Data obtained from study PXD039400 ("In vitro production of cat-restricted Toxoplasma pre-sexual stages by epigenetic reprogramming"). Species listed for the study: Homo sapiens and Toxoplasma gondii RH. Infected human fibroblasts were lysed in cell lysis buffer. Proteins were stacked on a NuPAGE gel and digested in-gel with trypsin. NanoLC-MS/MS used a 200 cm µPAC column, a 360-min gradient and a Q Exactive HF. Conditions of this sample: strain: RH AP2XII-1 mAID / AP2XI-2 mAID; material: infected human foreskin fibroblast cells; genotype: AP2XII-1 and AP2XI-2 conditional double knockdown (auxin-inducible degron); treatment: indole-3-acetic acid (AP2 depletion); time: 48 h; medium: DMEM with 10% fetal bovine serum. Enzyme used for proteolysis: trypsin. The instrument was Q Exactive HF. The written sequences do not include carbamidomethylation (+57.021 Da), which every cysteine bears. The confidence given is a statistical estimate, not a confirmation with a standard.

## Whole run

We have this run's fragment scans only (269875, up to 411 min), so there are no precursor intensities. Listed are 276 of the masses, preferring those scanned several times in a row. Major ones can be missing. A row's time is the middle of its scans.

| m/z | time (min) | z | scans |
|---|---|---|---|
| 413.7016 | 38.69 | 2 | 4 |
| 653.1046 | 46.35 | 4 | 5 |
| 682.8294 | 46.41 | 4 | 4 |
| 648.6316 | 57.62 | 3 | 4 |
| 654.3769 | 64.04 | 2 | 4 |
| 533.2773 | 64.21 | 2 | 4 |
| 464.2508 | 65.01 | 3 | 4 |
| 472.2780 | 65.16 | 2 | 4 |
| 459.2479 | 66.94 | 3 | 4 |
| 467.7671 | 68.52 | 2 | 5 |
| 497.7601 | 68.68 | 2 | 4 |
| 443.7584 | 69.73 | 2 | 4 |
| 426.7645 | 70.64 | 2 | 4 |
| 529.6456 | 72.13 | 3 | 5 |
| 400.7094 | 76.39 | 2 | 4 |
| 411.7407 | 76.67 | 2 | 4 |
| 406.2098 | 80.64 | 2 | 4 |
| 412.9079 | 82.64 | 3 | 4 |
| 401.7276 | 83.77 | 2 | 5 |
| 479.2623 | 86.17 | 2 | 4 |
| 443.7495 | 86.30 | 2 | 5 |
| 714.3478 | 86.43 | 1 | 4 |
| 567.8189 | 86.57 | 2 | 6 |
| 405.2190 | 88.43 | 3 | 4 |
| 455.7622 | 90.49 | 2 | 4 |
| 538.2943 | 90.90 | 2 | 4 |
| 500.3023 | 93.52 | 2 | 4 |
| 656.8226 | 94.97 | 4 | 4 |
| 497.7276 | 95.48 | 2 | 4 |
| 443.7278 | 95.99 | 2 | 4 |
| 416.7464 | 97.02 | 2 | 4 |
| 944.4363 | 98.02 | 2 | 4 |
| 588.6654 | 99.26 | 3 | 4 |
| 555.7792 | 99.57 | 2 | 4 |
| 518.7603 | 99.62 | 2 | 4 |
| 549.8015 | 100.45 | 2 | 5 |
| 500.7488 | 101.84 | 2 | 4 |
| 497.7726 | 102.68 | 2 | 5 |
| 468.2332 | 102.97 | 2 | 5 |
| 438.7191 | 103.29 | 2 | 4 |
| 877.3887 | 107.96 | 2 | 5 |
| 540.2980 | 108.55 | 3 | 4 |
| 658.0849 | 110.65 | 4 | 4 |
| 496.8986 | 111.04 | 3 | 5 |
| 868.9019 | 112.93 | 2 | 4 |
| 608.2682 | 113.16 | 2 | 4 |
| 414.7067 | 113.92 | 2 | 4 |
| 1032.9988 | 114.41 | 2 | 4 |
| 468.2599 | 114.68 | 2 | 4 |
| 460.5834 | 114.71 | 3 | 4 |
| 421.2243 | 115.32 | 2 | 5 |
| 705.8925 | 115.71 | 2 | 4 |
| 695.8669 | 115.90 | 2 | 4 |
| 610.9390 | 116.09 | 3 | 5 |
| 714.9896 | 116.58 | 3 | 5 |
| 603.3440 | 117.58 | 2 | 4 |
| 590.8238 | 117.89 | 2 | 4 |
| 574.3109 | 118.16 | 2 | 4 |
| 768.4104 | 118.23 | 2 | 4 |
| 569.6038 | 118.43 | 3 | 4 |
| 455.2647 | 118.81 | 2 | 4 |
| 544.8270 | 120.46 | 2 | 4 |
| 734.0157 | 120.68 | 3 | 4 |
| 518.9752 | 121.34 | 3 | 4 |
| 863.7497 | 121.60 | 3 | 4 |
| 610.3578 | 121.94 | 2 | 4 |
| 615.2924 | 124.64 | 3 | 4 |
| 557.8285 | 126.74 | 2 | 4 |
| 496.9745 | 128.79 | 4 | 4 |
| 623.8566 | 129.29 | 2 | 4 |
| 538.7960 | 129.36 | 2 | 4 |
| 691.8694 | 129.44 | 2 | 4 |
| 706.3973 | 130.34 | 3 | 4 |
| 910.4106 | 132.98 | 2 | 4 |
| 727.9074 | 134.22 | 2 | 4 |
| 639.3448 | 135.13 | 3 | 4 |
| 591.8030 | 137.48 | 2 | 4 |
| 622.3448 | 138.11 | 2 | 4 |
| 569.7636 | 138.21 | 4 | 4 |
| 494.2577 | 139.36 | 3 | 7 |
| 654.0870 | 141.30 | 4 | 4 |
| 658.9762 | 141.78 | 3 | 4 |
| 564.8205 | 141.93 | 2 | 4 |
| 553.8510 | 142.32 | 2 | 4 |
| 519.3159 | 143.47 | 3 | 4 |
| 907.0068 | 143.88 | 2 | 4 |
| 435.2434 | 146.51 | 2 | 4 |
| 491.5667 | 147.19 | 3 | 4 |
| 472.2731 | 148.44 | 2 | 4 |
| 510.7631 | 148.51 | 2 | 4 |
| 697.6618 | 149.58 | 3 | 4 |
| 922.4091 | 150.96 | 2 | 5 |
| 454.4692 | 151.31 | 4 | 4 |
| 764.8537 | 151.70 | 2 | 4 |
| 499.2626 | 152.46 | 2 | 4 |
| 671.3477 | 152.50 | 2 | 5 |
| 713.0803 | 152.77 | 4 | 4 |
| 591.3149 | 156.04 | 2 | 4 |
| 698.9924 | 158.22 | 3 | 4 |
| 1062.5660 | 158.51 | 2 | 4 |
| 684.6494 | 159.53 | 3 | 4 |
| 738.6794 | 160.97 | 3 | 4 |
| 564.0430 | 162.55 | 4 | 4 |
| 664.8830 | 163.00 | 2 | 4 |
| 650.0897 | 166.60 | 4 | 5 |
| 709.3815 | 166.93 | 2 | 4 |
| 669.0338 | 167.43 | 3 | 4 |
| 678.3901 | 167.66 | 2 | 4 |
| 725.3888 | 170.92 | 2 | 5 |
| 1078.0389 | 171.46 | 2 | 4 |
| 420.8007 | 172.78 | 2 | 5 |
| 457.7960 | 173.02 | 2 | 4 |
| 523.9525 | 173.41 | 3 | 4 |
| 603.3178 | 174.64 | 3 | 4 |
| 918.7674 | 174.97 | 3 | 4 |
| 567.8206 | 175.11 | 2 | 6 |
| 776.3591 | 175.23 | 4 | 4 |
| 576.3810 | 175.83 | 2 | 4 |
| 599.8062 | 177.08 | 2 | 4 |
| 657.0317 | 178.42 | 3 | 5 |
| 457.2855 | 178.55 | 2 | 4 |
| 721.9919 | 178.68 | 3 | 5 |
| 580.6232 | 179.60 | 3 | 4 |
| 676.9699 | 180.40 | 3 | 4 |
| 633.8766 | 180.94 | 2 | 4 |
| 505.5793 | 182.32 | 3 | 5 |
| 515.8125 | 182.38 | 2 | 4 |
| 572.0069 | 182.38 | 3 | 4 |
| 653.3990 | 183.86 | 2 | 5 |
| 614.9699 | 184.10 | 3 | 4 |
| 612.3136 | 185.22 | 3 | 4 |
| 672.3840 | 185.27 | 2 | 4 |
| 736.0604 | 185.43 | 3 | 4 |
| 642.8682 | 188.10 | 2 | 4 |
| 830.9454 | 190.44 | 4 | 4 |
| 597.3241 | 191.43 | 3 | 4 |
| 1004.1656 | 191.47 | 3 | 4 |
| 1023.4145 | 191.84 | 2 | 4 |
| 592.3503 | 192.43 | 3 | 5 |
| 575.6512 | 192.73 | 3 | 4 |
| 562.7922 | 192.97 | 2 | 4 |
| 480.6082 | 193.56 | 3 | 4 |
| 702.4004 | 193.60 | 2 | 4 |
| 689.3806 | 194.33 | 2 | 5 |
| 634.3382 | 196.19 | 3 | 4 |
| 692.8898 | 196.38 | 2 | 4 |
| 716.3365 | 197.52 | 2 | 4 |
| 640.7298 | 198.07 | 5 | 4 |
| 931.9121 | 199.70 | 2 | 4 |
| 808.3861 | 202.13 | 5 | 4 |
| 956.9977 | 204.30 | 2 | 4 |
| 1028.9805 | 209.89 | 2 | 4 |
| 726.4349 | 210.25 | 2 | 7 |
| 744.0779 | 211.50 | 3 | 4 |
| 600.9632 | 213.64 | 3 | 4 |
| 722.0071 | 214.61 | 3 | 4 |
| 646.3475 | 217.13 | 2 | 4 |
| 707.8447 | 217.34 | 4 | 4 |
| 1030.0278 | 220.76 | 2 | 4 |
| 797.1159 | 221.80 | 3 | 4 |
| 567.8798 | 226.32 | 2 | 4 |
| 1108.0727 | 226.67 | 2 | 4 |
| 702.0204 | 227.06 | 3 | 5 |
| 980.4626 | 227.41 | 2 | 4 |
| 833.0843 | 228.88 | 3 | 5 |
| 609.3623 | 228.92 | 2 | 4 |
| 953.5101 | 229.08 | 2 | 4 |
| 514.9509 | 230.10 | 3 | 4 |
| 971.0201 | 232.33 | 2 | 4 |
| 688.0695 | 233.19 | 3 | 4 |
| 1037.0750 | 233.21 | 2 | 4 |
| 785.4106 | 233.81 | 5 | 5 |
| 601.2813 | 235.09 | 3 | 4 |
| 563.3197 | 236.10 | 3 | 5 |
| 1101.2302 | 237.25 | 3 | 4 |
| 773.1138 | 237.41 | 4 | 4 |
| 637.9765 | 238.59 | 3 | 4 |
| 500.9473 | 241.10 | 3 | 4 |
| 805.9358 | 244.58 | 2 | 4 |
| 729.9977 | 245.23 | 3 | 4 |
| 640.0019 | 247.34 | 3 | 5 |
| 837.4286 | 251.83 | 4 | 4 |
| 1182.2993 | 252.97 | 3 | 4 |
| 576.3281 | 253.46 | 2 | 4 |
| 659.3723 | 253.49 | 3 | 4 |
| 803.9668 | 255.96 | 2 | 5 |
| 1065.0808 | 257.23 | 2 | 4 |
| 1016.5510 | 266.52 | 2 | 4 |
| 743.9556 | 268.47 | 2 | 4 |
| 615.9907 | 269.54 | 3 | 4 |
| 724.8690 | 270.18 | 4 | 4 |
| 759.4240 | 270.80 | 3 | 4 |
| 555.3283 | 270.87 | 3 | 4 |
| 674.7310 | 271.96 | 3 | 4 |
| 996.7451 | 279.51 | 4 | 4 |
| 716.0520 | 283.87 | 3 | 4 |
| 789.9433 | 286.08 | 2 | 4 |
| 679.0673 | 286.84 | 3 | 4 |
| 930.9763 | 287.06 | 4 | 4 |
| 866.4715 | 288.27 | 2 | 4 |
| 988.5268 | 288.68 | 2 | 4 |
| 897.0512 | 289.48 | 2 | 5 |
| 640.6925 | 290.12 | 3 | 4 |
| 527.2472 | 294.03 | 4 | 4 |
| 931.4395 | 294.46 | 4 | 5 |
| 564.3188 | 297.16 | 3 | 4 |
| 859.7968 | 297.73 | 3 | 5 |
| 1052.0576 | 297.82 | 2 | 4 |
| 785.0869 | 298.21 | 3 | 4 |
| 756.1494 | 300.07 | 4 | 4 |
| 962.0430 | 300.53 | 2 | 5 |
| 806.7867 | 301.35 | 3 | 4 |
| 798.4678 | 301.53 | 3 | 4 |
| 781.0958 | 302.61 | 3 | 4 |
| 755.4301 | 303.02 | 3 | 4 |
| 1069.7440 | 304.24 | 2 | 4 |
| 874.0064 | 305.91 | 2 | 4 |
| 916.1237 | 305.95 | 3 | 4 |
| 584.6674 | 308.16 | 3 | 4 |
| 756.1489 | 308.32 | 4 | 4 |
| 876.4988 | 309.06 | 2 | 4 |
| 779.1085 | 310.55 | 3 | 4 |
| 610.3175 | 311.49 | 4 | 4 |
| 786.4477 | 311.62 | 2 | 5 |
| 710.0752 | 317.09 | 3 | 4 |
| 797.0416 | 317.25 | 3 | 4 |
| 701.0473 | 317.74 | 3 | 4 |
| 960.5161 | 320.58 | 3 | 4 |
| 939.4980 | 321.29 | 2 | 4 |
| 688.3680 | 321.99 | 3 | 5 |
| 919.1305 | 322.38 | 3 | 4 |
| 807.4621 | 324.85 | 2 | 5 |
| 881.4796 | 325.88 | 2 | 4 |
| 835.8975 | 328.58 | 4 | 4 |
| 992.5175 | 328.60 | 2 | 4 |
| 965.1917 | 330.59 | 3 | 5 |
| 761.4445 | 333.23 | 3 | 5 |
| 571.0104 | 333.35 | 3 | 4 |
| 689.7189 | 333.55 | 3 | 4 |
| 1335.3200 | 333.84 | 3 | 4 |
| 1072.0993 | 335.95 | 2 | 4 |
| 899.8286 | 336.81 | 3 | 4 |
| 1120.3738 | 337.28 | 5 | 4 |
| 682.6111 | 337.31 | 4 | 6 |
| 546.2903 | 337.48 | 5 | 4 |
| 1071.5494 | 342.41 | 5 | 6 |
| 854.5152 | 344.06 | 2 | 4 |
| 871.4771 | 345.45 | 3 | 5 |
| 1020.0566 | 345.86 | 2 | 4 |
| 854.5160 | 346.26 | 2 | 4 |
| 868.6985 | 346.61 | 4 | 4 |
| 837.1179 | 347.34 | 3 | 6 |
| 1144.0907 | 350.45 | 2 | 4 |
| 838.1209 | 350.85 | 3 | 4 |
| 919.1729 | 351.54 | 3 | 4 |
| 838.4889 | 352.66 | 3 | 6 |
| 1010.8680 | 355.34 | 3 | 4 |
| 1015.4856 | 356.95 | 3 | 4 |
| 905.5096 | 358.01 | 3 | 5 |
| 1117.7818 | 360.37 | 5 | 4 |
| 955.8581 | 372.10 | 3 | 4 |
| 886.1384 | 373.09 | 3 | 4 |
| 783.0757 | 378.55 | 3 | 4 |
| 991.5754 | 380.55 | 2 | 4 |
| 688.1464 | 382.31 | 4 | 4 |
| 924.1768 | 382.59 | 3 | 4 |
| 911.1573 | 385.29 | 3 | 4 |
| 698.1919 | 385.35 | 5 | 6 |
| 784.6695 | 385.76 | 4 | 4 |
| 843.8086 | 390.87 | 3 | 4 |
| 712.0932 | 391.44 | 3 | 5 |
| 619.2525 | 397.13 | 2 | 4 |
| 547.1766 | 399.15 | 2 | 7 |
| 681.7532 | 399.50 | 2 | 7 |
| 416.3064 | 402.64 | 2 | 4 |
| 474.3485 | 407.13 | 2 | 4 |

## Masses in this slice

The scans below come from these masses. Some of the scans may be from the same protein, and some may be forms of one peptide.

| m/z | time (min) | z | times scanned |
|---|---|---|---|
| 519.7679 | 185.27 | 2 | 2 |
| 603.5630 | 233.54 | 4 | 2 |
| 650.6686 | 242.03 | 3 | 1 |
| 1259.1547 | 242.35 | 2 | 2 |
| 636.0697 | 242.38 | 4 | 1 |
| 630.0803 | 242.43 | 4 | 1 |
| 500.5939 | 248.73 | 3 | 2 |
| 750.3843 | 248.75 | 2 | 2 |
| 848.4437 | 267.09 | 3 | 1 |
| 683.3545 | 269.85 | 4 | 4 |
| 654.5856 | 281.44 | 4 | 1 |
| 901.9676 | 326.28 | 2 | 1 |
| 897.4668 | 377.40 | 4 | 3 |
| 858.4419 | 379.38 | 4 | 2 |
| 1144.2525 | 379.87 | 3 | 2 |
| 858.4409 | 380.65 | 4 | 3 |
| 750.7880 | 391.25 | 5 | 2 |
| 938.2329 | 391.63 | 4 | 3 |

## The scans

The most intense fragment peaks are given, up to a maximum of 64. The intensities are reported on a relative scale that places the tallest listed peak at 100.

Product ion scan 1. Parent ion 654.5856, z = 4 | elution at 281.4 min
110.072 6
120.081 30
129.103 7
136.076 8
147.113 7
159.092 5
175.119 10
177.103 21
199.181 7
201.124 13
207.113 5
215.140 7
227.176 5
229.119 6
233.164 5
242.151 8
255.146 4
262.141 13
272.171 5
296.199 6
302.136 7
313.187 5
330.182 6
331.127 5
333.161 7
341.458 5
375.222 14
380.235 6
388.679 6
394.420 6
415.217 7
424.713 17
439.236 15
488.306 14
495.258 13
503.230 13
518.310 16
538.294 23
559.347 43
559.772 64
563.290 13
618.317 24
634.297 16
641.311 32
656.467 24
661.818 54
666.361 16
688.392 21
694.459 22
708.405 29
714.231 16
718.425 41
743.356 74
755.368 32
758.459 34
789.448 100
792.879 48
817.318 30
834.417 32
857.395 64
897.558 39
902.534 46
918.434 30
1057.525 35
Peak assignments: 147.113 y1; 262.141 y2; 375.222 y3; 488.306 y4; 559.347 y5; 688.392 y6; 789.448 y7; 902.534 y8; 661.818 b13++; 743.356 b14++; 792.879 b15++; 857.395 b16++; 129.103 y1-H2O; 177.103 a2; 199.181 internal II-CO; 201.124 internal VE-CO; 215.140 internal LT; 227.176 internal II; 229.119 internal VE; 302.136 internal TEA; 415.217 internal LTEA; 110.072 imm(H); 120.081 imm(F); 136.076 imm(Y)
Candidate: GFLGGPHGVFSHEYVELTEAIIDK, 90%
From: Pyrophosphate--fructose 6-phosphate 1-phosphotransferase (BN1205_067980, B9Q857, Toxoplasma gondii)

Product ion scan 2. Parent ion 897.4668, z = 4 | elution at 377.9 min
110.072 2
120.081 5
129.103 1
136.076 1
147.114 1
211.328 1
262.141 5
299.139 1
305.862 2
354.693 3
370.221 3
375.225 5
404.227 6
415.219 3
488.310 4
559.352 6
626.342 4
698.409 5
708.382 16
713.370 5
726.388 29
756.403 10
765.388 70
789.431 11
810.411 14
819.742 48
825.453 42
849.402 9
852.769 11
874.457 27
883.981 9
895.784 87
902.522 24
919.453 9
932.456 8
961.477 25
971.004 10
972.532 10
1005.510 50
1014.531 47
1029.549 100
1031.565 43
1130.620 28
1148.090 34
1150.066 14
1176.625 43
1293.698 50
Compared with scan 1, the neutral mass is about 971.52 Da heavier. The peaks in common include that scan's y1, y2, y3, y4, y5, y7 and y8.
Peak assignments: 147.114 y1; 262.141 y2; 375.225 y3; 488.310 y4; 559.352 y5; 789.431 y7; 902.522 y8; 1031.565 y9; 1130.620 y10; 1293.698 y11; 370.221 b3; 726.388 b7; 825.453 b8; 972.532 b9; 1029.549 b10; 1176.625 b11; 971.004 b19++; 1014.531 b20++; 765.388 b22+++; 819.742 b23+++; 852.769 b24+++; 895.784 b25+++; 129.103 y1-H2O; 708.382 b7-H2O; 354.693 b7-H2O++; 404.227 b8-H2O++; 1005.510 b20-H2O++; 415.219 internal LTEA; 110.072 imm(H); 120.081 imm(F); 136.076 imm(Y)
Candidate: RVNPASTVFGFLGGPHGVFSHEYVELTEAIIDK, 99%
From: Pyrophosphate--fructose 6-phosphate 1-phosphotransferase (BN1205_067980, B9Q857, Toxoplasma gondii)

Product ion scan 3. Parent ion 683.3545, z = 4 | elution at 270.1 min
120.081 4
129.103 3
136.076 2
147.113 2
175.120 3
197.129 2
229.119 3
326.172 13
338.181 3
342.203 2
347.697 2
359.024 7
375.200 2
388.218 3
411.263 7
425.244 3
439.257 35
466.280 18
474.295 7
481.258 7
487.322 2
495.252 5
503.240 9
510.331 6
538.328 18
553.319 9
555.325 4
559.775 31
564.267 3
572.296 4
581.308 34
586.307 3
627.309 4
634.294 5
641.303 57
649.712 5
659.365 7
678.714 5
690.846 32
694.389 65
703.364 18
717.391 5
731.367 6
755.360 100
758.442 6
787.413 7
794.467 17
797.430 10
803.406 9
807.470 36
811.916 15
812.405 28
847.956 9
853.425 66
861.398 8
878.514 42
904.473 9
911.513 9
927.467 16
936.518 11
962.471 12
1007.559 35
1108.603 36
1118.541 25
Peak assignments: 175.120 y1; 338.181 y2; 466.280 y3; 581.308 y4; 694.389 y5; 347.697 y5++; 807.470 y6; 878.514 y7; 1007.559 y8; 1108.603 y9; 495.252 b10++; 1118.541 b11; 559.775 b11++; 641.303 b12++; 690.846 b13++; 755.360 b14++; 811.916 b15++; 962.471 b18++; 853.425 b16-H2O++; 229.119 internal VE; 342.203 internal VEL; 120.081 imm(F); 136.076 imm(Y)
Candidate: LGGPHGVFSHEYVELTEAIIDKYR, 99%
From: Pyrophosphate--fructose 6-phosphate 1-phosphotransferase (BN1205_067980, B9Q857, Toxoplasma gondii)

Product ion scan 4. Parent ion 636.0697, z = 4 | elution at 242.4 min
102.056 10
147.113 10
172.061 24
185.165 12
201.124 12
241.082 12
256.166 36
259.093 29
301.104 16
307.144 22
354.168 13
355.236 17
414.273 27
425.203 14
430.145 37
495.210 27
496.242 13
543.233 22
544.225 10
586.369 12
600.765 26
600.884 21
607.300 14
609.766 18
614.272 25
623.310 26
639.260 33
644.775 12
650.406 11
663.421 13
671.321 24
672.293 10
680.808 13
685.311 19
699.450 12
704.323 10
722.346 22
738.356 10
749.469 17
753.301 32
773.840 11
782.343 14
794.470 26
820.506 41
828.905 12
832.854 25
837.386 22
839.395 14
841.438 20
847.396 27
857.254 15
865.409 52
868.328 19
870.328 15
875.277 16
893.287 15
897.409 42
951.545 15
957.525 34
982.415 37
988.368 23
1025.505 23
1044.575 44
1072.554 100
Peak assignments: 147.113 y1; 865.409 y7; 837.386 y15++; 256.166 b3; 355.236 b4; 847.396 y7-H2O
Candidate: VGVVLSGGQAAGGHNVICGIFDYVK with an aluminium ion in place of three protons (+23.958 Da) (unlocalised), 40%; another sequence or form, 60%
From: Pyrophosphate--fructose 6-phosphate 1-phosphotransferase (BN1205_067980, B9Q857, Toxoplasma gondii), if the peptide is right

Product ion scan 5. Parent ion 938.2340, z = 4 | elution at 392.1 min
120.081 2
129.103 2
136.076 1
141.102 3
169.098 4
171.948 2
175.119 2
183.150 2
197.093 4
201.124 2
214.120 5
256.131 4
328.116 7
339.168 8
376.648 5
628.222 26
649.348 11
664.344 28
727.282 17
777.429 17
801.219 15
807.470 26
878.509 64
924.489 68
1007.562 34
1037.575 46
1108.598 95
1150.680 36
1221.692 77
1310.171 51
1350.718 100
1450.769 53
Against scan 3, the neutral mass is about 1019.52 Da heavier. The peaks in common include scan 3's y1, y6, y7, y8 and y9.
Peak assignments: 175.119 y1; 807.470 y6; 878.509 y7; 1007.562 y8; 1108.598 y9; 1221.692 y10; 1350.718 y11; 214.120 b2; 197.093 b2-NH3; 141.102 internal PA-CO; 169.098 internal PA; 201.124 internal TV; 256.131 internal PAS; 120.081 imm(F); 136.076 imm(Y)
Candidate: VNPASTVFGFLGGPHGVFSHEYVELTEAIIDKYR, 60%; another sequence or form, 40%
From: Pyrophosphate--fructose 6-phosphate 1-phosphotransferase (BN1205_067980, B9Q857, Toxoplasma gondii), if the peptide is right

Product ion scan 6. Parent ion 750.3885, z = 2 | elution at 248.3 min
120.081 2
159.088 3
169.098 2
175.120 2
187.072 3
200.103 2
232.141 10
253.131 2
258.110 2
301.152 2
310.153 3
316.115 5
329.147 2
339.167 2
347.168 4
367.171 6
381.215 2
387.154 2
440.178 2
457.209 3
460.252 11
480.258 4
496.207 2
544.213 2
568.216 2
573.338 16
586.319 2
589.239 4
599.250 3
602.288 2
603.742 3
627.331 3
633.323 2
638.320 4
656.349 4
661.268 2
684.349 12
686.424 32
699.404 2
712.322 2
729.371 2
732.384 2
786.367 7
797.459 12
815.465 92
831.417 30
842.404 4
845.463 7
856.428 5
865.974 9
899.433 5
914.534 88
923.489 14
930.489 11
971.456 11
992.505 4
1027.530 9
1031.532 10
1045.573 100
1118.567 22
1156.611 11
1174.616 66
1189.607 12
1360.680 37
Peak assignments: 253.131 y2; 310.153 y3; 367.171 y4; 480.258 y5; 627.331 y6; 684.349 y7; 831.417 y8; 930.489 y9; 1031.532 y10; 1118.567 y11; 1189.607 y12; 856.428 b9-NH3; 120.081 imm(F)
Candidate: VNPASTVFGFLGGPH, 99%
From: Pyrophosphate--fructose 6-phosphate 1-phosphotransferase (BN1205_067980, B9Q857, Toxoplasma gondii)

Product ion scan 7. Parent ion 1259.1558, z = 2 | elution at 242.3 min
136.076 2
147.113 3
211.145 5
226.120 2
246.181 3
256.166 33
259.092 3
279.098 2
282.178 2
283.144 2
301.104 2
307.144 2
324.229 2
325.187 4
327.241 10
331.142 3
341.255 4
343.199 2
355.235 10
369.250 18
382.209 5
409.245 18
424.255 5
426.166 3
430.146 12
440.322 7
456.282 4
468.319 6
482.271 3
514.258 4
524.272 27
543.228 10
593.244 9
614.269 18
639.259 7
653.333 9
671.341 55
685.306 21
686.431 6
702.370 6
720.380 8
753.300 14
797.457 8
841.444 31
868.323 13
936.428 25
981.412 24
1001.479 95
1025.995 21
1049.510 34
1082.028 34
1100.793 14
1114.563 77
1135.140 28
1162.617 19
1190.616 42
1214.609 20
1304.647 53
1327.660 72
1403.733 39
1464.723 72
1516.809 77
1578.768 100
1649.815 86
Peak assignments: 147.113 y1; 246.181 y2; 409.245 y3; 524.272 y4; 671.341 y5; 841.444 y7; 1001.479 y8; 1114.563 y9; 1327.660 y11; 1464.723 y12; 1578.768 y14; 1649.815 y15; 1082.028 y21++; 256.166 b3; 355.235 b4; 468.319 b5; 797.457 b9; 1190.616 b14; 1403.733 b16; 702.370 b16++; 1516.809 b17; 653.333 y5-H2O; 327.241 a4; 440.322 a5; 279.098 internal DY; 331.142 internal ICG; 369.250 internal GVVL; 426.166 internal FDY; 136.076 imm(Y)
Candidate: VGVVLSGGQAAGGHNVICGIFDYVK, 99%
From: Pyrophosphate--fructose 6-phosphate 1-phosphotransferase (BN1205_067980, B9Q857, Toxoplasma gondii)

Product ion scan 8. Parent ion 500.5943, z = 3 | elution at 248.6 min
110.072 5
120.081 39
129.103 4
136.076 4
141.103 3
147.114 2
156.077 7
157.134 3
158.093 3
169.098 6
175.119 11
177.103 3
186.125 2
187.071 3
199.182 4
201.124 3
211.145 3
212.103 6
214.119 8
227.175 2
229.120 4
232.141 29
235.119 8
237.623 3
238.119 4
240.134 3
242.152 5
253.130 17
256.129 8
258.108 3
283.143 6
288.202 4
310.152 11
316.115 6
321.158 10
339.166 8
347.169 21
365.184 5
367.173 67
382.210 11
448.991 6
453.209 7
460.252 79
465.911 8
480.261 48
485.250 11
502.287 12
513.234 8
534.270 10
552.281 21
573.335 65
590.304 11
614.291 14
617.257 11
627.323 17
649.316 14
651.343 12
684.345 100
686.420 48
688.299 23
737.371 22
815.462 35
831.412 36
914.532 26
The same neutral mass as scan 6, at another charge and at about the same time. Shared peaks include scan 6's y2, y3, y4, y5, y6, y7 and y8.
Peak assignments: 156.077 y1; 253.130 y2; 310.152 y3; 367.173 y4; 480.261 y5; 627.323 y6; 684.345 y7; 831.412 y8; 214.119 b2; 382.210 b4; 235.119 y2-H2O; 365.184 b4-NH3; 552.281 b6-H2O; 651.343 b7-H2O; 186.125 a2; 141.103 internal PA-CO; 169.098 internal PA; 201.124 internal TV; 212.103 internal NP; 238.119 internal PAS-H2O; 256.129 internal PAS; 283.143 internal NPA; 110.072 imm(H); 120.081 imm(F)
Candidate: VNPASTVFGFLGGPH, 99%
From: Pyrophosphate--fructose 6-phosphate 1-phosphotransferase (BN1205_067980, B9Q857, Toxoplasma gondii)

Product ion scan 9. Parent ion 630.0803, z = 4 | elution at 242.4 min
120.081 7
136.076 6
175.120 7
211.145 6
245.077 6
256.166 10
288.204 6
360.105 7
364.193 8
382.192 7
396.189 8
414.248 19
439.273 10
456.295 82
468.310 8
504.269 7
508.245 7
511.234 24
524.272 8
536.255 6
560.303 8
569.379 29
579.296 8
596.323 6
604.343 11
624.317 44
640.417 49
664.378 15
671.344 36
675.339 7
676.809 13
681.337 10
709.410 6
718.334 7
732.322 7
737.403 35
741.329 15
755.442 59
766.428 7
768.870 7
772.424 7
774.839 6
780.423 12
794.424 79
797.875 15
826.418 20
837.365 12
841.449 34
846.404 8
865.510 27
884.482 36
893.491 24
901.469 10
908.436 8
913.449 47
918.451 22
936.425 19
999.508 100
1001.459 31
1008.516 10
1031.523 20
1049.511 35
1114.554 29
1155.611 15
The same neutral mass as scan 7, at another charge and at about the same time. Shared peaks include scan 7's b3, b5, y4, y5, y7, y8 and y9.
Peak assignments: 524.272 y4; 671.344 y5; 841.449 y7; 1001.459 y8; 1114.554 y9; 256.166 b3; 468.310 b5; 766.428 y6-H2O; 780.423 b9-NH3; 120.081 imm(F); 136.076 imm(Y)
Candidate: VGVVLSGGQAAGGHNVICGIFDYVK, 90%
From: Pyrophosphate--fructose 6-phosphate 1-phosphotransferase (BN1205_067980, B9Q857, Toxoplasma gondii)

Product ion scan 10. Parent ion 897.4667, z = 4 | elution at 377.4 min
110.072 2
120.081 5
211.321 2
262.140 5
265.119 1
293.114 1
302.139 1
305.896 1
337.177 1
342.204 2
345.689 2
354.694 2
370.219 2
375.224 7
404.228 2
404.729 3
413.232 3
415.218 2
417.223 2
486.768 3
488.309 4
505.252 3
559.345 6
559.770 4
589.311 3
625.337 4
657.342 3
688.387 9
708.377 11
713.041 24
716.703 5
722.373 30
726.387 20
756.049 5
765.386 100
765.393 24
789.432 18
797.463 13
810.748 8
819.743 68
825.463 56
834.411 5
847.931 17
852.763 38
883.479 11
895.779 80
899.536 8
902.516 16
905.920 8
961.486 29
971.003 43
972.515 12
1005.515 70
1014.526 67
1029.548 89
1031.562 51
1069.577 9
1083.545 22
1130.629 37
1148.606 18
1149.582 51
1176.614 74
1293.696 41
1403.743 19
The same precursor as scan 2. The peaks in common include that scan's y3, y4, y5, y7, y8, y9, y10 and y11.
Peak assignments: 262.140 y2; 375.224 y3; 488.309 y4; 559.345 y5; 688.387 y6; 789.432 y7; 902.516 y8; 1031.562 y9; 1130.629 y10; 1293.696 y11; 1149.582 y21++; 370.219 b3; 625.337 b6; 726.387 b7; 825.463 b8; 413.232 b8++; 972.515 b9; 486.768 b9++; 1029.548 b10; 1176.614 b11; 1403.743 b14; 847.931 b17++; 971.003 b19++; 1014.526 b20++; 722.373 b21+++; 765.386 b22+++; 819.743 b23+++; 852.763 b24+++; 895.779 b25+++; 1083.545 y19-H2O++; 708.377 b7-H2O; 354.694 b7-H2O++; 404.228 b8-H2O++; 1005.515 b20-H2O++; 797.463 a8; 265.119 internal EY-CO; 293.114 internal EY; 342.204 internal VEL; 415.218 internal LTEA; 110.072 imm(H); 120.081 imm(F)
Candidate: RVNPASTVFGFLGGPHGVFSHEYVELTEAIIDK, 99%
From: Pyrophosphate--fructose 6-phosphate 1-phosphotransferase (BN1205_067980, B9Q857, Toxoplasma gondii)

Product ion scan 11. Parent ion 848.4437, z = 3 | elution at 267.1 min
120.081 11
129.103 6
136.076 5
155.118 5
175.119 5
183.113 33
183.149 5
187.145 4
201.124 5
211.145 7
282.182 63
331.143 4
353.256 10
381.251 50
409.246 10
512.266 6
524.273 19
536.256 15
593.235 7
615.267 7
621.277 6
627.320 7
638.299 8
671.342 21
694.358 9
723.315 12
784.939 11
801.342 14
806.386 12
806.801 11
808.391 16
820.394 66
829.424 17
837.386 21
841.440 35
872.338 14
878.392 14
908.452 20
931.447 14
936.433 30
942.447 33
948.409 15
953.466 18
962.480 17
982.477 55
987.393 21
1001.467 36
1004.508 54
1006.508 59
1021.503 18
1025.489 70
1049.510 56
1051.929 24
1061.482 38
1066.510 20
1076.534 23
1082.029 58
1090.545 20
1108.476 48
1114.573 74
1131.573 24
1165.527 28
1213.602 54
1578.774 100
Compared with scan 7, this peptide measures about 26.01 Da heavier. Shared peaks include that scan's y3, y4, y5, y7, y8, y9, y14 and y21++. Moved by the same mass: scan 7's b3 to 282.182, b4 to 381.251.
Peak assignments: 409.246 y3; 524.273 y4; 671.342 y5; 841.440 y7; 1001.467 y8; 1114.573 y9; 1578.774 y14; 953.466 y18++; 1025.489 y20++; 1082.029 y21++; 1131.573 y22++; 183.113 b2; 282.182 b3; 381.251 b4; 129.103 y1-H2O; 155.118 a2; 353.256 a4; 331.143 internal ICG; 120.081 imm(F); 136.076 imm(Y)
Candidate: [+26.0157]-VGVVLSGGQAAGGHNVICGIFDYVK, 85%; another sequence or form, 15%
From: Pyrophosphate--fructose 6-phosphate 1-phosphotransferase (BN1205_067980, B9Q857, Toxoplasma gondii)

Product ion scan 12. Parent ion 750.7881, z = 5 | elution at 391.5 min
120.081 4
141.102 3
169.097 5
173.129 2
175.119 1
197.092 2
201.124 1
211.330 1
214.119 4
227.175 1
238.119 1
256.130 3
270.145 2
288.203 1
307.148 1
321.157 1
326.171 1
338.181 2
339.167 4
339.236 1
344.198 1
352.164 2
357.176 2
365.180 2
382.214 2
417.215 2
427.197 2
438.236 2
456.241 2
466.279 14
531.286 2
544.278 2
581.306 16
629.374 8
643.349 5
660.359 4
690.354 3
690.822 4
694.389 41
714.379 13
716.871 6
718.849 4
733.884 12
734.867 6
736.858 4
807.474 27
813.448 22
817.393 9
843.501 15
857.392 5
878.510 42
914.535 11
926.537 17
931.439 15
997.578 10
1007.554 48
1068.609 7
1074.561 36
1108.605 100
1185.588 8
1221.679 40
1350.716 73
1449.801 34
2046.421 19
Compared with scan 3, this peptide measures about 1019.52 Da heavier. Recurring here: scan 3's y2, y3, y4, y5, y6, y7, y8 and y9.
Peak assignments: 175.119 y1; 338.181 y2; 466.279 y3; 581.306 y4; 694.389 y5; 807.474 y6; 878.510 y7; 1007.554 y8; 1108.605 y9; 1221.679 y10; 1449.801 y12; 214.119 b2; 382.214 b4; 321.157 y2-NH3; 197.092 b2-NH3; 365.180 b4-NH3; 141.102 internal PA-CO; 169.097 internal PA; 173.129 internal TV-CO; 201.124 internal TV; 227.175 internal II; 238.119 internal PAS-H2O; 256.130 internal PAS; 352.164 internal FGF; 357.176 internal PAST; 120.081 imm(F)
Candidate: VNPASTVFGFLGGPHGVFSHEYVELTEAIIDKYR, 90%
From: Pyrophosphate--fructose 6-phosphate 1-phosphotransferase (BN1205_067980, B9Q857, Toxoplasma gondii)

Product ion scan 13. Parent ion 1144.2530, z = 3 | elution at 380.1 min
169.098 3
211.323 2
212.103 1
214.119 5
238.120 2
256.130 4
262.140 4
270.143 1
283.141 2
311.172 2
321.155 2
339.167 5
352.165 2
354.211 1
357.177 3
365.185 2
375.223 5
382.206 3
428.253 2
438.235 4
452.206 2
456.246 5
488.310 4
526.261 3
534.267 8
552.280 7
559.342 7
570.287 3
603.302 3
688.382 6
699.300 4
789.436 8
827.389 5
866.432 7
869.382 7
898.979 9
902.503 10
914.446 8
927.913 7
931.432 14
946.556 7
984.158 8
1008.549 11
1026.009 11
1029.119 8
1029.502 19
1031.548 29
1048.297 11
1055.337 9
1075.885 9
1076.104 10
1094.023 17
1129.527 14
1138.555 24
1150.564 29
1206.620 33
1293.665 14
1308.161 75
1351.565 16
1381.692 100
Against scan 10, the neutral mass is about 156.10 Da lighter. Shared peaks include that scan's y2, y3, y4, y5, y6, y7, y8 and y9. Moved by the same mass: that scan's b3 to 214.119 (b2 here), b7 to 570.287 (b6 here).
Peak assignments: 262.140 y2; 375.223 y3; 488.310 y4; 559.342 y5; 688.382 y6; 789.436 y7; 902.503 y8; 1031.548 y9; 1308.161 y24++; 1381.692 y25++; 214.119 b2; 311.172 b3; 382.206 b4; 570.287 b6; 365.185 b4-NH3; 452.206 b5-NH3; 552.280 b6-H2O; 354.211 a4; 1138.555 p-NH3+++; 169.098 internal PA; 212.103 internal NP; 238.120 internal PAS-H2O; 256.130 internal PAS; 283.141 internal NPA; 352.165 internal FGF; 357.177 internal PAST; 456.246 internal PASTV
Candidate: VNPASTVFGFLGGPHGVFSHEYVELTEAIIDK, 90%
From: Pyrophosphate--fructose 6-phosphate 1-phosphotransferase (BN1205_067980, B9Q857, Toxoplasma gondii)

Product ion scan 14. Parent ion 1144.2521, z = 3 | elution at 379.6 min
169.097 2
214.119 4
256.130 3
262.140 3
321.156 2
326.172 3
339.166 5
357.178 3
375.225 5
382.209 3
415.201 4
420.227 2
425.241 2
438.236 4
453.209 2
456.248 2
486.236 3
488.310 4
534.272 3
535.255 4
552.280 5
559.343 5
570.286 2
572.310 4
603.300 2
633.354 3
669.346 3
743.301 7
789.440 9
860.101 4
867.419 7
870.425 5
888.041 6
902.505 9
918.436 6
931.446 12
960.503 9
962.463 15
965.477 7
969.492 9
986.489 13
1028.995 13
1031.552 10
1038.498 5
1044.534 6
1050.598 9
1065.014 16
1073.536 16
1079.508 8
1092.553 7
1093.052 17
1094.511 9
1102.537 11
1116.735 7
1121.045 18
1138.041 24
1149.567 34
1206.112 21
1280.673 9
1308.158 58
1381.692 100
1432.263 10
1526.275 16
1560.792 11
Same precursor as scan 13. Recurring here: that scan's y3, y4, y5, y7, y8, y9, y24++ and y25++.
Peak assignments: 262.140 y2; 375.225 y3; 488.310 y4; 559.343 y5; 789.440 y7; 902.505 y8; 1031.552 y9; 1092.553 y19++; 1121.045 y20++; 1149.567 y21++; 1206.112 y22++; 1308.158 y24++; 1381.692 y25++; 1560.792 y29++; 214.119 b2; 382.209 b4; 570.286 b6; 669.346 b7; 552.280 b6-H2O; 169.097 internal PA; 256.130 internal PAS; 357.178 internal PAST; 456.248 internal PASTV; 1093.052 y19++ iso1
Candidate: VNPASTVFGFLGGPHGVFSHEYVELTEAIIDK, 99%
From: Pyrophosphate--fructose 6-phosphate 1-phosphotransferase (BN1205_067980, B9Q857, Toxoplasma gondii)

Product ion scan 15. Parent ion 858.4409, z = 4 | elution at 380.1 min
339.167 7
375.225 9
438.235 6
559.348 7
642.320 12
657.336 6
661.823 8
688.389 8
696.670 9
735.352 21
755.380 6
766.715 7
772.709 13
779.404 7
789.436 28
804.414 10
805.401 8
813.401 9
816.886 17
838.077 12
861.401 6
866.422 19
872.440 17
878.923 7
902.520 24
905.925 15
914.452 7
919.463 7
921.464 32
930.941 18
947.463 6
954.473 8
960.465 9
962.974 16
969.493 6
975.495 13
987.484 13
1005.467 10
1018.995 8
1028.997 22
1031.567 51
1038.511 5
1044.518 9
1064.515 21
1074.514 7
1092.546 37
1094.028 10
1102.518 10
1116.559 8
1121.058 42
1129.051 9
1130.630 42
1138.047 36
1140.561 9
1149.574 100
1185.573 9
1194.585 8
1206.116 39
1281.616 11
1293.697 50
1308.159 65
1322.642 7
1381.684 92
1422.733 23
The same neutral mass as scan 14, in a different charge state. Shared peaks include that scan's y8, y9, y19++, y20++, y21++, y22++, y24++ and y25++.
Peak assignments: 375.225 y3; 559.348 y5; 688.389 y6; 789.436 y7; 902.520 y8; 1031.567 y9; 1130.630 y10; 1293.697 y11; 1422.733 y12; 975.495 y17++; 1092.546 y19++; 1121.058 y20++; 1149.574 y21++; 766.715 y21+++; 1206.116 y22++; 804.414 y22+++; 1308.159 y24++; 872.440 y24+++; 1381.684 y25++; 921.464 y25+++; 954.473 y26+++; 1140.561 y21-H2O++; 1116.559 b11-NH3
Candidate: VNPASTVFGFLGGPHGVFSHEYVELTEAIIDK, 99%
From: Pyrophosphate--fructose 6-phosphate 1-phosphotransferase (BN1205_067980, B9Q857, Toxoplasma gondii)

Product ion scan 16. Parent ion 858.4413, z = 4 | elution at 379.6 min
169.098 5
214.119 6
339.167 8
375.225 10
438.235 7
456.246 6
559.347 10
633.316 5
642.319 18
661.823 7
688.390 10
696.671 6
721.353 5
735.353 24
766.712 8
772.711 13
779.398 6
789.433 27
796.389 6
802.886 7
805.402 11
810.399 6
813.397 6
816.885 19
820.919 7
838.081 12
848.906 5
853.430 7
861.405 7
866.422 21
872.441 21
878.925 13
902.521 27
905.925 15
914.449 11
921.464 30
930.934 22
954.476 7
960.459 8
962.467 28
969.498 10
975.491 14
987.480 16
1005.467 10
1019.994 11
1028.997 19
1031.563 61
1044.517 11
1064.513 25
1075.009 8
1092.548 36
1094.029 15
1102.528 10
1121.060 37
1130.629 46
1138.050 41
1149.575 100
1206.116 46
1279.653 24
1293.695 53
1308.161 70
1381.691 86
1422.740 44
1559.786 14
Same neutral mass as scan 13, at another charge and at about the same time. The peaks in common include that scan's y3, y5, y6, y7, y8, y9, y24++ and y25++.
Peak assignments: 375.225 y3; 559.347 y5; 688.390 y6; 789.433 y7; 902.521 y8; 1031.563 y9; 1130.629 y10; 1293.695 y11; 1422.740 y12; 1559.786 y13; 975.491 y17++; 1092.548 y19++; 1121.060 y20++; 1149.575 y21++; 766.712 y21+++; 1206.116 y22++; 1279.653 y23++; 853.430 y23+++; 1308.161 y24++; 872.441 y24+++; 1381.691 y25++; 921.464 y25+++; 954.476 y26+++; 214.119 b2; 169.098 internal PA; 456.246 internal PASTV
Candidate: VNPASTVFGFLGGPHGVFSHEYVELTEAIIDK, 99%
From: Pyrophosphate--fructose 6-phosphate 1-phosphotransferase (BN1205_067980, B9Q857, Toxoplasma gondii)

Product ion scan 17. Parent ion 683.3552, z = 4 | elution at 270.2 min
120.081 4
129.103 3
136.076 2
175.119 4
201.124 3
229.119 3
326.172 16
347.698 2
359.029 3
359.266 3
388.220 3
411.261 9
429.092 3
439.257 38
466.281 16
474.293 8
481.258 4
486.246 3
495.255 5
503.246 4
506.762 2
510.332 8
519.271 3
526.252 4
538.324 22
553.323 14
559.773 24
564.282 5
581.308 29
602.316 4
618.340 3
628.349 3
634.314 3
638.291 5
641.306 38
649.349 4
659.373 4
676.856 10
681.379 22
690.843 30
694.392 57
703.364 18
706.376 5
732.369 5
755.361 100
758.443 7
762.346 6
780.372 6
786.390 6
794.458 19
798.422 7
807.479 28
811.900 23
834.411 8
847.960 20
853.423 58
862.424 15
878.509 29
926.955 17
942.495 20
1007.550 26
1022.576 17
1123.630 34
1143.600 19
The same precursor as scan 3 and at about the same time. Shared peaks include that scan's y1, y3, y4, y5, y5++, y6, y7 and y8.
Peak assignments: 175.119 y1; 466.281 y3; 581.308 y4; 694.392 y5; 347.698 y5++; 807.479 y6; 878.509 y7; 1007.550 y8; 519.271 b6; 618.340 b7; 495.255 b10++; 559.773 b11++; 641.306 b12++; 690.843 b13++; 755.361 b14++; 811.900 b15++; 862.424 b16++; 926.955 b17++; 798.422 b22+++; 564.282 y4-NH3; 486.246 b10-H2O++; 853.423 b16-H2O++; 201.124 internal VE-CO; 229.119 internal VE; 120.081 imm(F); 136.076 imm(Y)
Candidate: LGGPHGVFSHEYVELTEAIIDKYR, 99%
From: Pyrophosphate--fructose 6-phosphate 1-phosphotransferase (BN1205_067980, B9Q857, Toxoplasma gondii)

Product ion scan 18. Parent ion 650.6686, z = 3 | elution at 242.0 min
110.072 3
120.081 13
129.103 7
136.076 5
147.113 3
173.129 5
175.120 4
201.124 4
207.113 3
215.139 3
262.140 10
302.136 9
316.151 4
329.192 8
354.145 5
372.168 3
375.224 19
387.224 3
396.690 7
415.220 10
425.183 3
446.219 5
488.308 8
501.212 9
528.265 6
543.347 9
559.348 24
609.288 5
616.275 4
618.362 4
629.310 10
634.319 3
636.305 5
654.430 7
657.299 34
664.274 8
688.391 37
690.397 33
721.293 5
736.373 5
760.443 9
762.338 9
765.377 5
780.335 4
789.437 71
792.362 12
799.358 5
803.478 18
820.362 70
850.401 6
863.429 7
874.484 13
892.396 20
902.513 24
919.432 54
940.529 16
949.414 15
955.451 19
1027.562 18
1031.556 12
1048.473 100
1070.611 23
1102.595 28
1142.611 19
Compared with scan 1, this peptide measures about 665.33 Da lighter. Recurring here: scan 1's y1, y2, y3, y4, y5, y6 and y7.
Peak assignments: 147.113 y1; 262.140 y2; 375.224 y3; 488.308 y4; 559.348 y5; 688.391 y6; 789.437 y7; 902.513 y8; 1031.556 y9; 657.299 b6; 820.362 b7; 919.432 b8; 1048.473 b9; 129.103 a2; 215.139 internal LT; 302.136 internal TEA; 372.168 internal FSH; 415.220 internal LTEA; 501.212 internal FSHE; 110.072 imm(H); 120.081 imm(F); 136.076 imm(Y)
Candidate: GVFSHEYVELTEAIIDK, 99%
From: Pyrophosphate--fructose 6-phosphate 1-phosphotransferase (BN1205_067980, B9Q857, Toxoplasma gondii)

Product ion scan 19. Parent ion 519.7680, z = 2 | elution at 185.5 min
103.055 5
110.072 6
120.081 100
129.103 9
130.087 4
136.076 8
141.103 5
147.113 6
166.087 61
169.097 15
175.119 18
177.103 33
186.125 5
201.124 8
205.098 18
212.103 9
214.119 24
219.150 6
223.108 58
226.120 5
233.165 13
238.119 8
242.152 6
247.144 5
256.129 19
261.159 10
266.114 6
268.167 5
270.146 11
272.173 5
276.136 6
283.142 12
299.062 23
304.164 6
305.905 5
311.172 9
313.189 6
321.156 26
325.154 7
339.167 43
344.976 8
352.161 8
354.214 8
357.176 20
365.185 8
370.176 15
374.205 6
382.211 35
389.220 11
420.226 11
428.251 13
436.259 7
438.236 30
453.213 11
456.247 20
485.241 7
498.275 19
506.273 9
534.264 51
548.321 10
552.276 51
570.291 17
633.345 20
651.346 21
Relative to scan 8, this peptide measures about 461.24 Da lighter. Shared peaks include scan 8's b2 and b4. Moved by the same mass: that scan's y6 to 166.087 (y1 here), y7 to 223.108 (y2 here), y8 to 370.176 (y3 here).
Peak assignments: 166.087 y1; 223.108 y2; 370.176 y3; 214.119 b2; 311.172 b3; 382.211 b4; 570.291 b6; 205.098 y2-H2O; 365.185 b4-NH3; 552.276 b6-H2O; 651.346 b7-H2O; 186.125 a2; 354.214 a4; 238.119 internal PAS-H2O; 256.129 internal PAS; 283.142 internal NPA; 304.164 internal VFG; 357.176 internal PAST; 456.247 internal PASTV; 120.081 imm(F)
Candidate: VNPASTVFGF, 99%
From: Pyrophosphate--fructose 6-phosphate 1-phosphotransferase (BN1205_067980, B9Q857, Toxoplasma gondii)

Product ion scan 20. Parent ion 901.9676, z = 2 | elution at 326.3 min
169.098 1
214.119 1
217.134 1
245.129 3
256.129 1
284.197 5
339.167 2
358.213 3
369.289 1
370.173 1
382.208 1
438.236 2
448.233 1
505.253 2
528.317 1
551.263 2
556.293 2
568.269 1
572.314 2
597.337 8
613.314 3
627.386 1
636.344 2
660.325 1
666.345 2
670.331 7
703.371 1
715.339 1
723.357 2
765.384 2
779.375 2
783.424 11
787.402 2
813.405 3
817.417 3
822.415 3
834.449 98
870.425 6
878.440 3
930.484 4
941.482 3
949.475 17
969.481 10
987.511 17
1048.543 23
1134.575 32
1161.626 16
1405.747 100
Relative to scan 6, this peptide measures about 303.16 Da heavier. Shifted by that mass: scan 6's y2 to 556.293 (y5 here), y3 to 613.314 (y6 here), y4 to 670.331 (y7 here), y5 to 783.424 (y8 here), y6 to 930.484 (y9 here).
Peak assignments: 556.293 y5; 613.314 y6; 670.331 y7; 783.424 y8; 930.484 y9; 987.511 y10; 1134.575 y11; 214.119 b2; 382.208 b4
Candidate: VNPASTVFGFLGGPHGVF, 99%
From: Pyrophosphate--fructose 6-phosphate 1-phosphotransferase (BN1205_067980, B9Q857, Toxoplasma gondii)

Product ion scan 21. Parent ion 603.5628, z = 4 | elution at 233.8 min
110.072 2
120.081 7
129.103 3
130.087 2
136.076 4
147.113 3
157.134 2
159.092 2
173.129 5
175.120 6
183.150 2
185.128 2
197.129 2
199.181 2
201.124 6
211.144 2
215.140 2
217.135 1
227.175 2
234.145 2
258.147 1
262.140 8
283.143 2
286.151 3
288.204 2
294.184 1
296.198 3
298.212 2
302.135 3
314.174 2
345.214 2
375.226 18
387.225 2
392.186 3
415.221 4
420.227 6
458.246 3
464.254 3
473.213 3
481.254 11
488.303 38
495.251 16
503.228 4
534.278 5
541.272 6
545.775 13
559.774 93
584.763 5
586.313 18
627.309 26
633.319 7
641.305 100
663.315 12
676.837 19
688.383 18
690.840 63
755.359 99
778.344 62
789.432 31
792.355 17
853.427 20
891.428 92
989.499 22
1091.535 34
Against scan 1, the neutral mass is about 204.09 Da lighter. Shared peaks include that scan's y1, y2, y3, y4, y6 and y7. Moved by the same mass, divided by the ion's charge: that scan's b13++ to 559.774 (b11++ here), b14++ to 641.305 (b12++ here), b15++ to 690.840 (b13++ here), b16++ to 755.359 (b14++ here).
Peak assignments: 147.113 y1; 262.140 y2; 375.226 y3; 488.303 y4; 688.383 y6; 789.432 y7; 989.499 b10; 495.251 b10++; 559.774 b11++; 641.305 b12++; 690.840 b13++; 755.359 b14++; 129.103 y1-H2O; 130.087 y1-NH3; 853.427 b16-H2O++; 157.134 internal AI-CO; 185.128 internal AI; 197.129 internal LT-H2O; 199.181 internal II-CO; 215.140 internal LT; 227.175 internal II; 298.212 internal AII; 302.135 internal TEA; 314.174 internal EAI; 415.221 internal LTEA; 110.072 imm(H); 120.081 imm(F); 136.076 imm(Y)
Candidate: LGGPHGVFSHEYVELTEAIIDK, 99%
From: Pyrophosphate--fructose 6-phosphate 1-phosphotransferase (BN1205_067980, B9Q857, Toxoplasma gondii)

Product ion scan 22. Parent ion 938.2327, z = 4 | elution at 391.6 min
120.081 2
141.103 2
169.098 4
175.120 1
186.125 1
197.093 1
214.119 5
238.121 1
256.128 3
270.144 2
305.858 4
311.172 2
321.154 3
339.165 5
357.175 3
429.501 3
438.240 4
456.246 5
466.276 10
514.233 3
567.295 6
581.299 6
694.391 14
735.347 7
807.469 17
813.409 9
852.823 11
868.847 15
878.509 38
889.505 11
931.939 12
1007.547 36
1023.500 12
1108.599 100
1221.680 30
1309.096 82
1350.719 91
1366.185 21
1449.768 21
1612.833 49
Same neutral mass as scan 12, in a different charge state and at about the same time. Recurring here: scan 12's y3, y4, y5, y6, y7, y8, y9 and y10.
Peak assignments: 175.120 y1; 466.276 y3; 581.299 y4; 694.391 y5; 807.469 y6; 878.509 y7; 1007.547 y8; 1108.599 y9; 1221.680 y10; 1350.719 y11; 1449.768 y12; 1612.833 y13; 214.119 b2; 311.172 b3; 321.154 y2-NH3; 197.093 b2-NH3; 186.125 a2; 141.103 internal PA-CO; 169.098 internal PA; 256.128 internal PAS; 357.175 internal PAST; 456.246 internal PASTV; 120.081 imm(F)
Candidate: VNPASTVFGFLGGPHGVFSHEYVELTEAIIDKYR, 90%
From: Pyrophosphate--fructose 6-phosphate 1-phosphotransferase (BN1205_067980, B9Q857, Toxoplasma gondii)

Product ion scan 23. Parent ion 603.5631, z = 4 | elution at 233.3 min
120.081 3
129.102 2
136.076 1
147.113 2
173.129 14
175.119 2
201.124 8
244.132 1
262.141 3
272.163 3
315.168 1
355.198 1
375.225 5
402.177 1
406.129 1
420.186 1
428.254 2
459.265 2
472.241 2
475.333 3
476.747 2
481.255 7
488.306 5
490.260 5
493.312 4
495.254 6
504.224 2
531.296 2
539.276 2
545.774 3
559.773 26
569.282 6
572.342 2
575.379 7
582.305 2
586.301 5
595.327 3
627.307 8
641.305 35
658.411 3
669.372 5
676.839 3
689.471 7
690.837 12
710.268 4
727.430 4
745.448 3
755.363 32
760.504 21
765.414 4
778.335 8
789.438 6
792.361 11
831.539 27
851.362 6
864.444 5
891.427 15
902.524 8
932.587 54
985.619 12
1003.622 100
The same precursor as scan 21. The peaks in common include that scan's b12++, b13++, b14++, y1, y2, y3, y4 and y7.
Peak assignments: 147.113 y1; 262.141 y2; 375.225 y3; 488.306 y4; 789.438 y7; 902.524 y8; 765.414 b8; 495.254 b10++; 559.773 b11++; 641.305 b12++; 690.837 b13++; 755.363 b14++; 129.102 y1-H2O; 244.132 y2-H2O; 120.081 imm(F); 136.076 imm(Y)
Candidate: LGGPHGVFSHEYVELTEAIIDK, 99%
From: Pyrophosphate--fructose 6-phosphate 1-phosphotransferase (BN1205_067980, B9Q857, Toxoplasma gondii)

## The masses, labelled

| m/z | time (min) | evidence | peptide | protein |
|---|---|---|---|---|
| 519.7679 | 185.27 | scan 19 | VNPASTVFGF | Pyrophosphate--fructose 6-phosphate 1-phosphotransferase (B9Q857) |
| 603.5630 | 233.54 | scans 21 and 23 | LGGPHGVFSHEYVELTEAIIDK | Pyrophosphate--fructose 6-phosphate 1-phosphotransferase (B9Q857) |
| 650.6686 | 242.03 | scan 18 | GVFSHEYVELTEAIIDK | Pyrophosphate--fructose 6-phosphate 1-phosphotransferase (B9Q857) |
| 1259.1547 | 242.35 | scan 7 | VGVVLSGGQAAGGHNVICGIFDYVK | Pyrophosphate--fructose 6-phosphate 1-phosphotransferase (B9Q857) |
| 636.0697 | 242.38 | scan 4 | VGVVLSGGQAAGGHNVICGIFDYVK with an aluminium ion in place of three protons (+23.958 Da) (unlocalised) (only a guess) | Pyrophosphate--fructose 6-phosphate 1-phosphotransferase (B9Q857), if the peptide is right |
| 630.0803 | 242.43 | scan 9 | VGVVLSGGQAAGGHNVICGIFDYVK | Pyrophosphate--fructose 6-phosphate 1-phosphotransferase (B9Q857) |
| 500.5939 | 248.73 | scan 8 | VNPASTVFGFLGGPH | Pyrophosphate--fructose 6-phosphate 1-phosphotransferase (B9Q857) |
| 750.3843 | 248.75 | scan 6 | VNPASTVFGFLGGPH | Pyrophosphate--fructose 6-phosphate 1-phosphotransferase (B9Q857) |
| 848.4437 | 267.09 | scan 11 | [+26.0157]-VGVVLSGGQAAGGHNVICGIFDYVK | Pyrophosphate--fructose 6-phosphate 1-phosphotransferase (B9Q857) |
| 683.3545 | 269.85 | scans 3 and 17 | LGGPHGVFSHEYVELTEAIIDKYR | Pyrophosphate--fructose 6-phosphate 1-phosphotransferase (B9Q857) |
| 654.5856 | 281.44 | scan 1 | GFLGGPHGVFSHEYVELTEAIIDK | Pyrophosphate--fructose 6-phosphate 1-phosphotransferase (B9Q857) |
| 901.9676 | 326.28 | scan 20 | VNPASTVFGFLGGPHGVF | Pyrophosphate--fructose 6-phosphate 1-phosphotransferase (B9Q857) |
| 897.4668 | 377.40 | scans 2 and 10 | RVNPASTVFGFLGGPHGVFSHEYVELTEAIIDK | Pyrophosphate--fructose 6-phosphate 1-phosphotransferase (B9Q857) |
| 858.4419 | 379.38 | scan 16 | VNPASTVFGFLGGPHGVFSHEYVELTEAIIDK | Pyrophosphate--fructose 6-phosphate 1-phosphotransferase (B9Q857) |
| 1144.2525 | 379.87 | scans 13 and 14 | VNPASTVFGFLGGPHGVFSHEYVELTEAIIDK | Pyrophosphate--fructose 6-phosphate 1-phosphotransferase (B9Q857) |
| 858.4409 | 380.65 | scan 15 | VNPASTVFGFLGGPHGVFSHEYVELTEAIIDK | Pyrophosphate--fructose 6-phosphate 1-phosphotransferase (B9Q857) |
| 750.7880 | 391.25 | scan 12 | VNPASTVFGFLGGPHGVFSHEYVELTEAIIDKYR | Pyrophosphate--fructose 6-phosphate 1-phosphotransferase (B9Q857) |
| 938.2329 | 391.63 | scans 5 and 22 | VNPASTVFGFLGGPHGVFSHEYVELTEAIIDKYR | Pyrophosphate--fructose 6-phosphate 1-phosphotransferase (B9Q857) |

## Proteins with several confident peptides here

- Scans 1, 2, 3, 6, 7, 8, 9, 10, 11, 12, 13, 14, 15, 16, 17, 18, 19, 20, 21, 22 and 23: 11 peptides of Pyrophosphate--fructose 6-phosphate 1-phosphotransferase (BN1205_067980, B9Q857, Toxoplasma gondii). These scans cover residues 133-192 of its 1225 residues. Scans 4 and 5 may belong here too.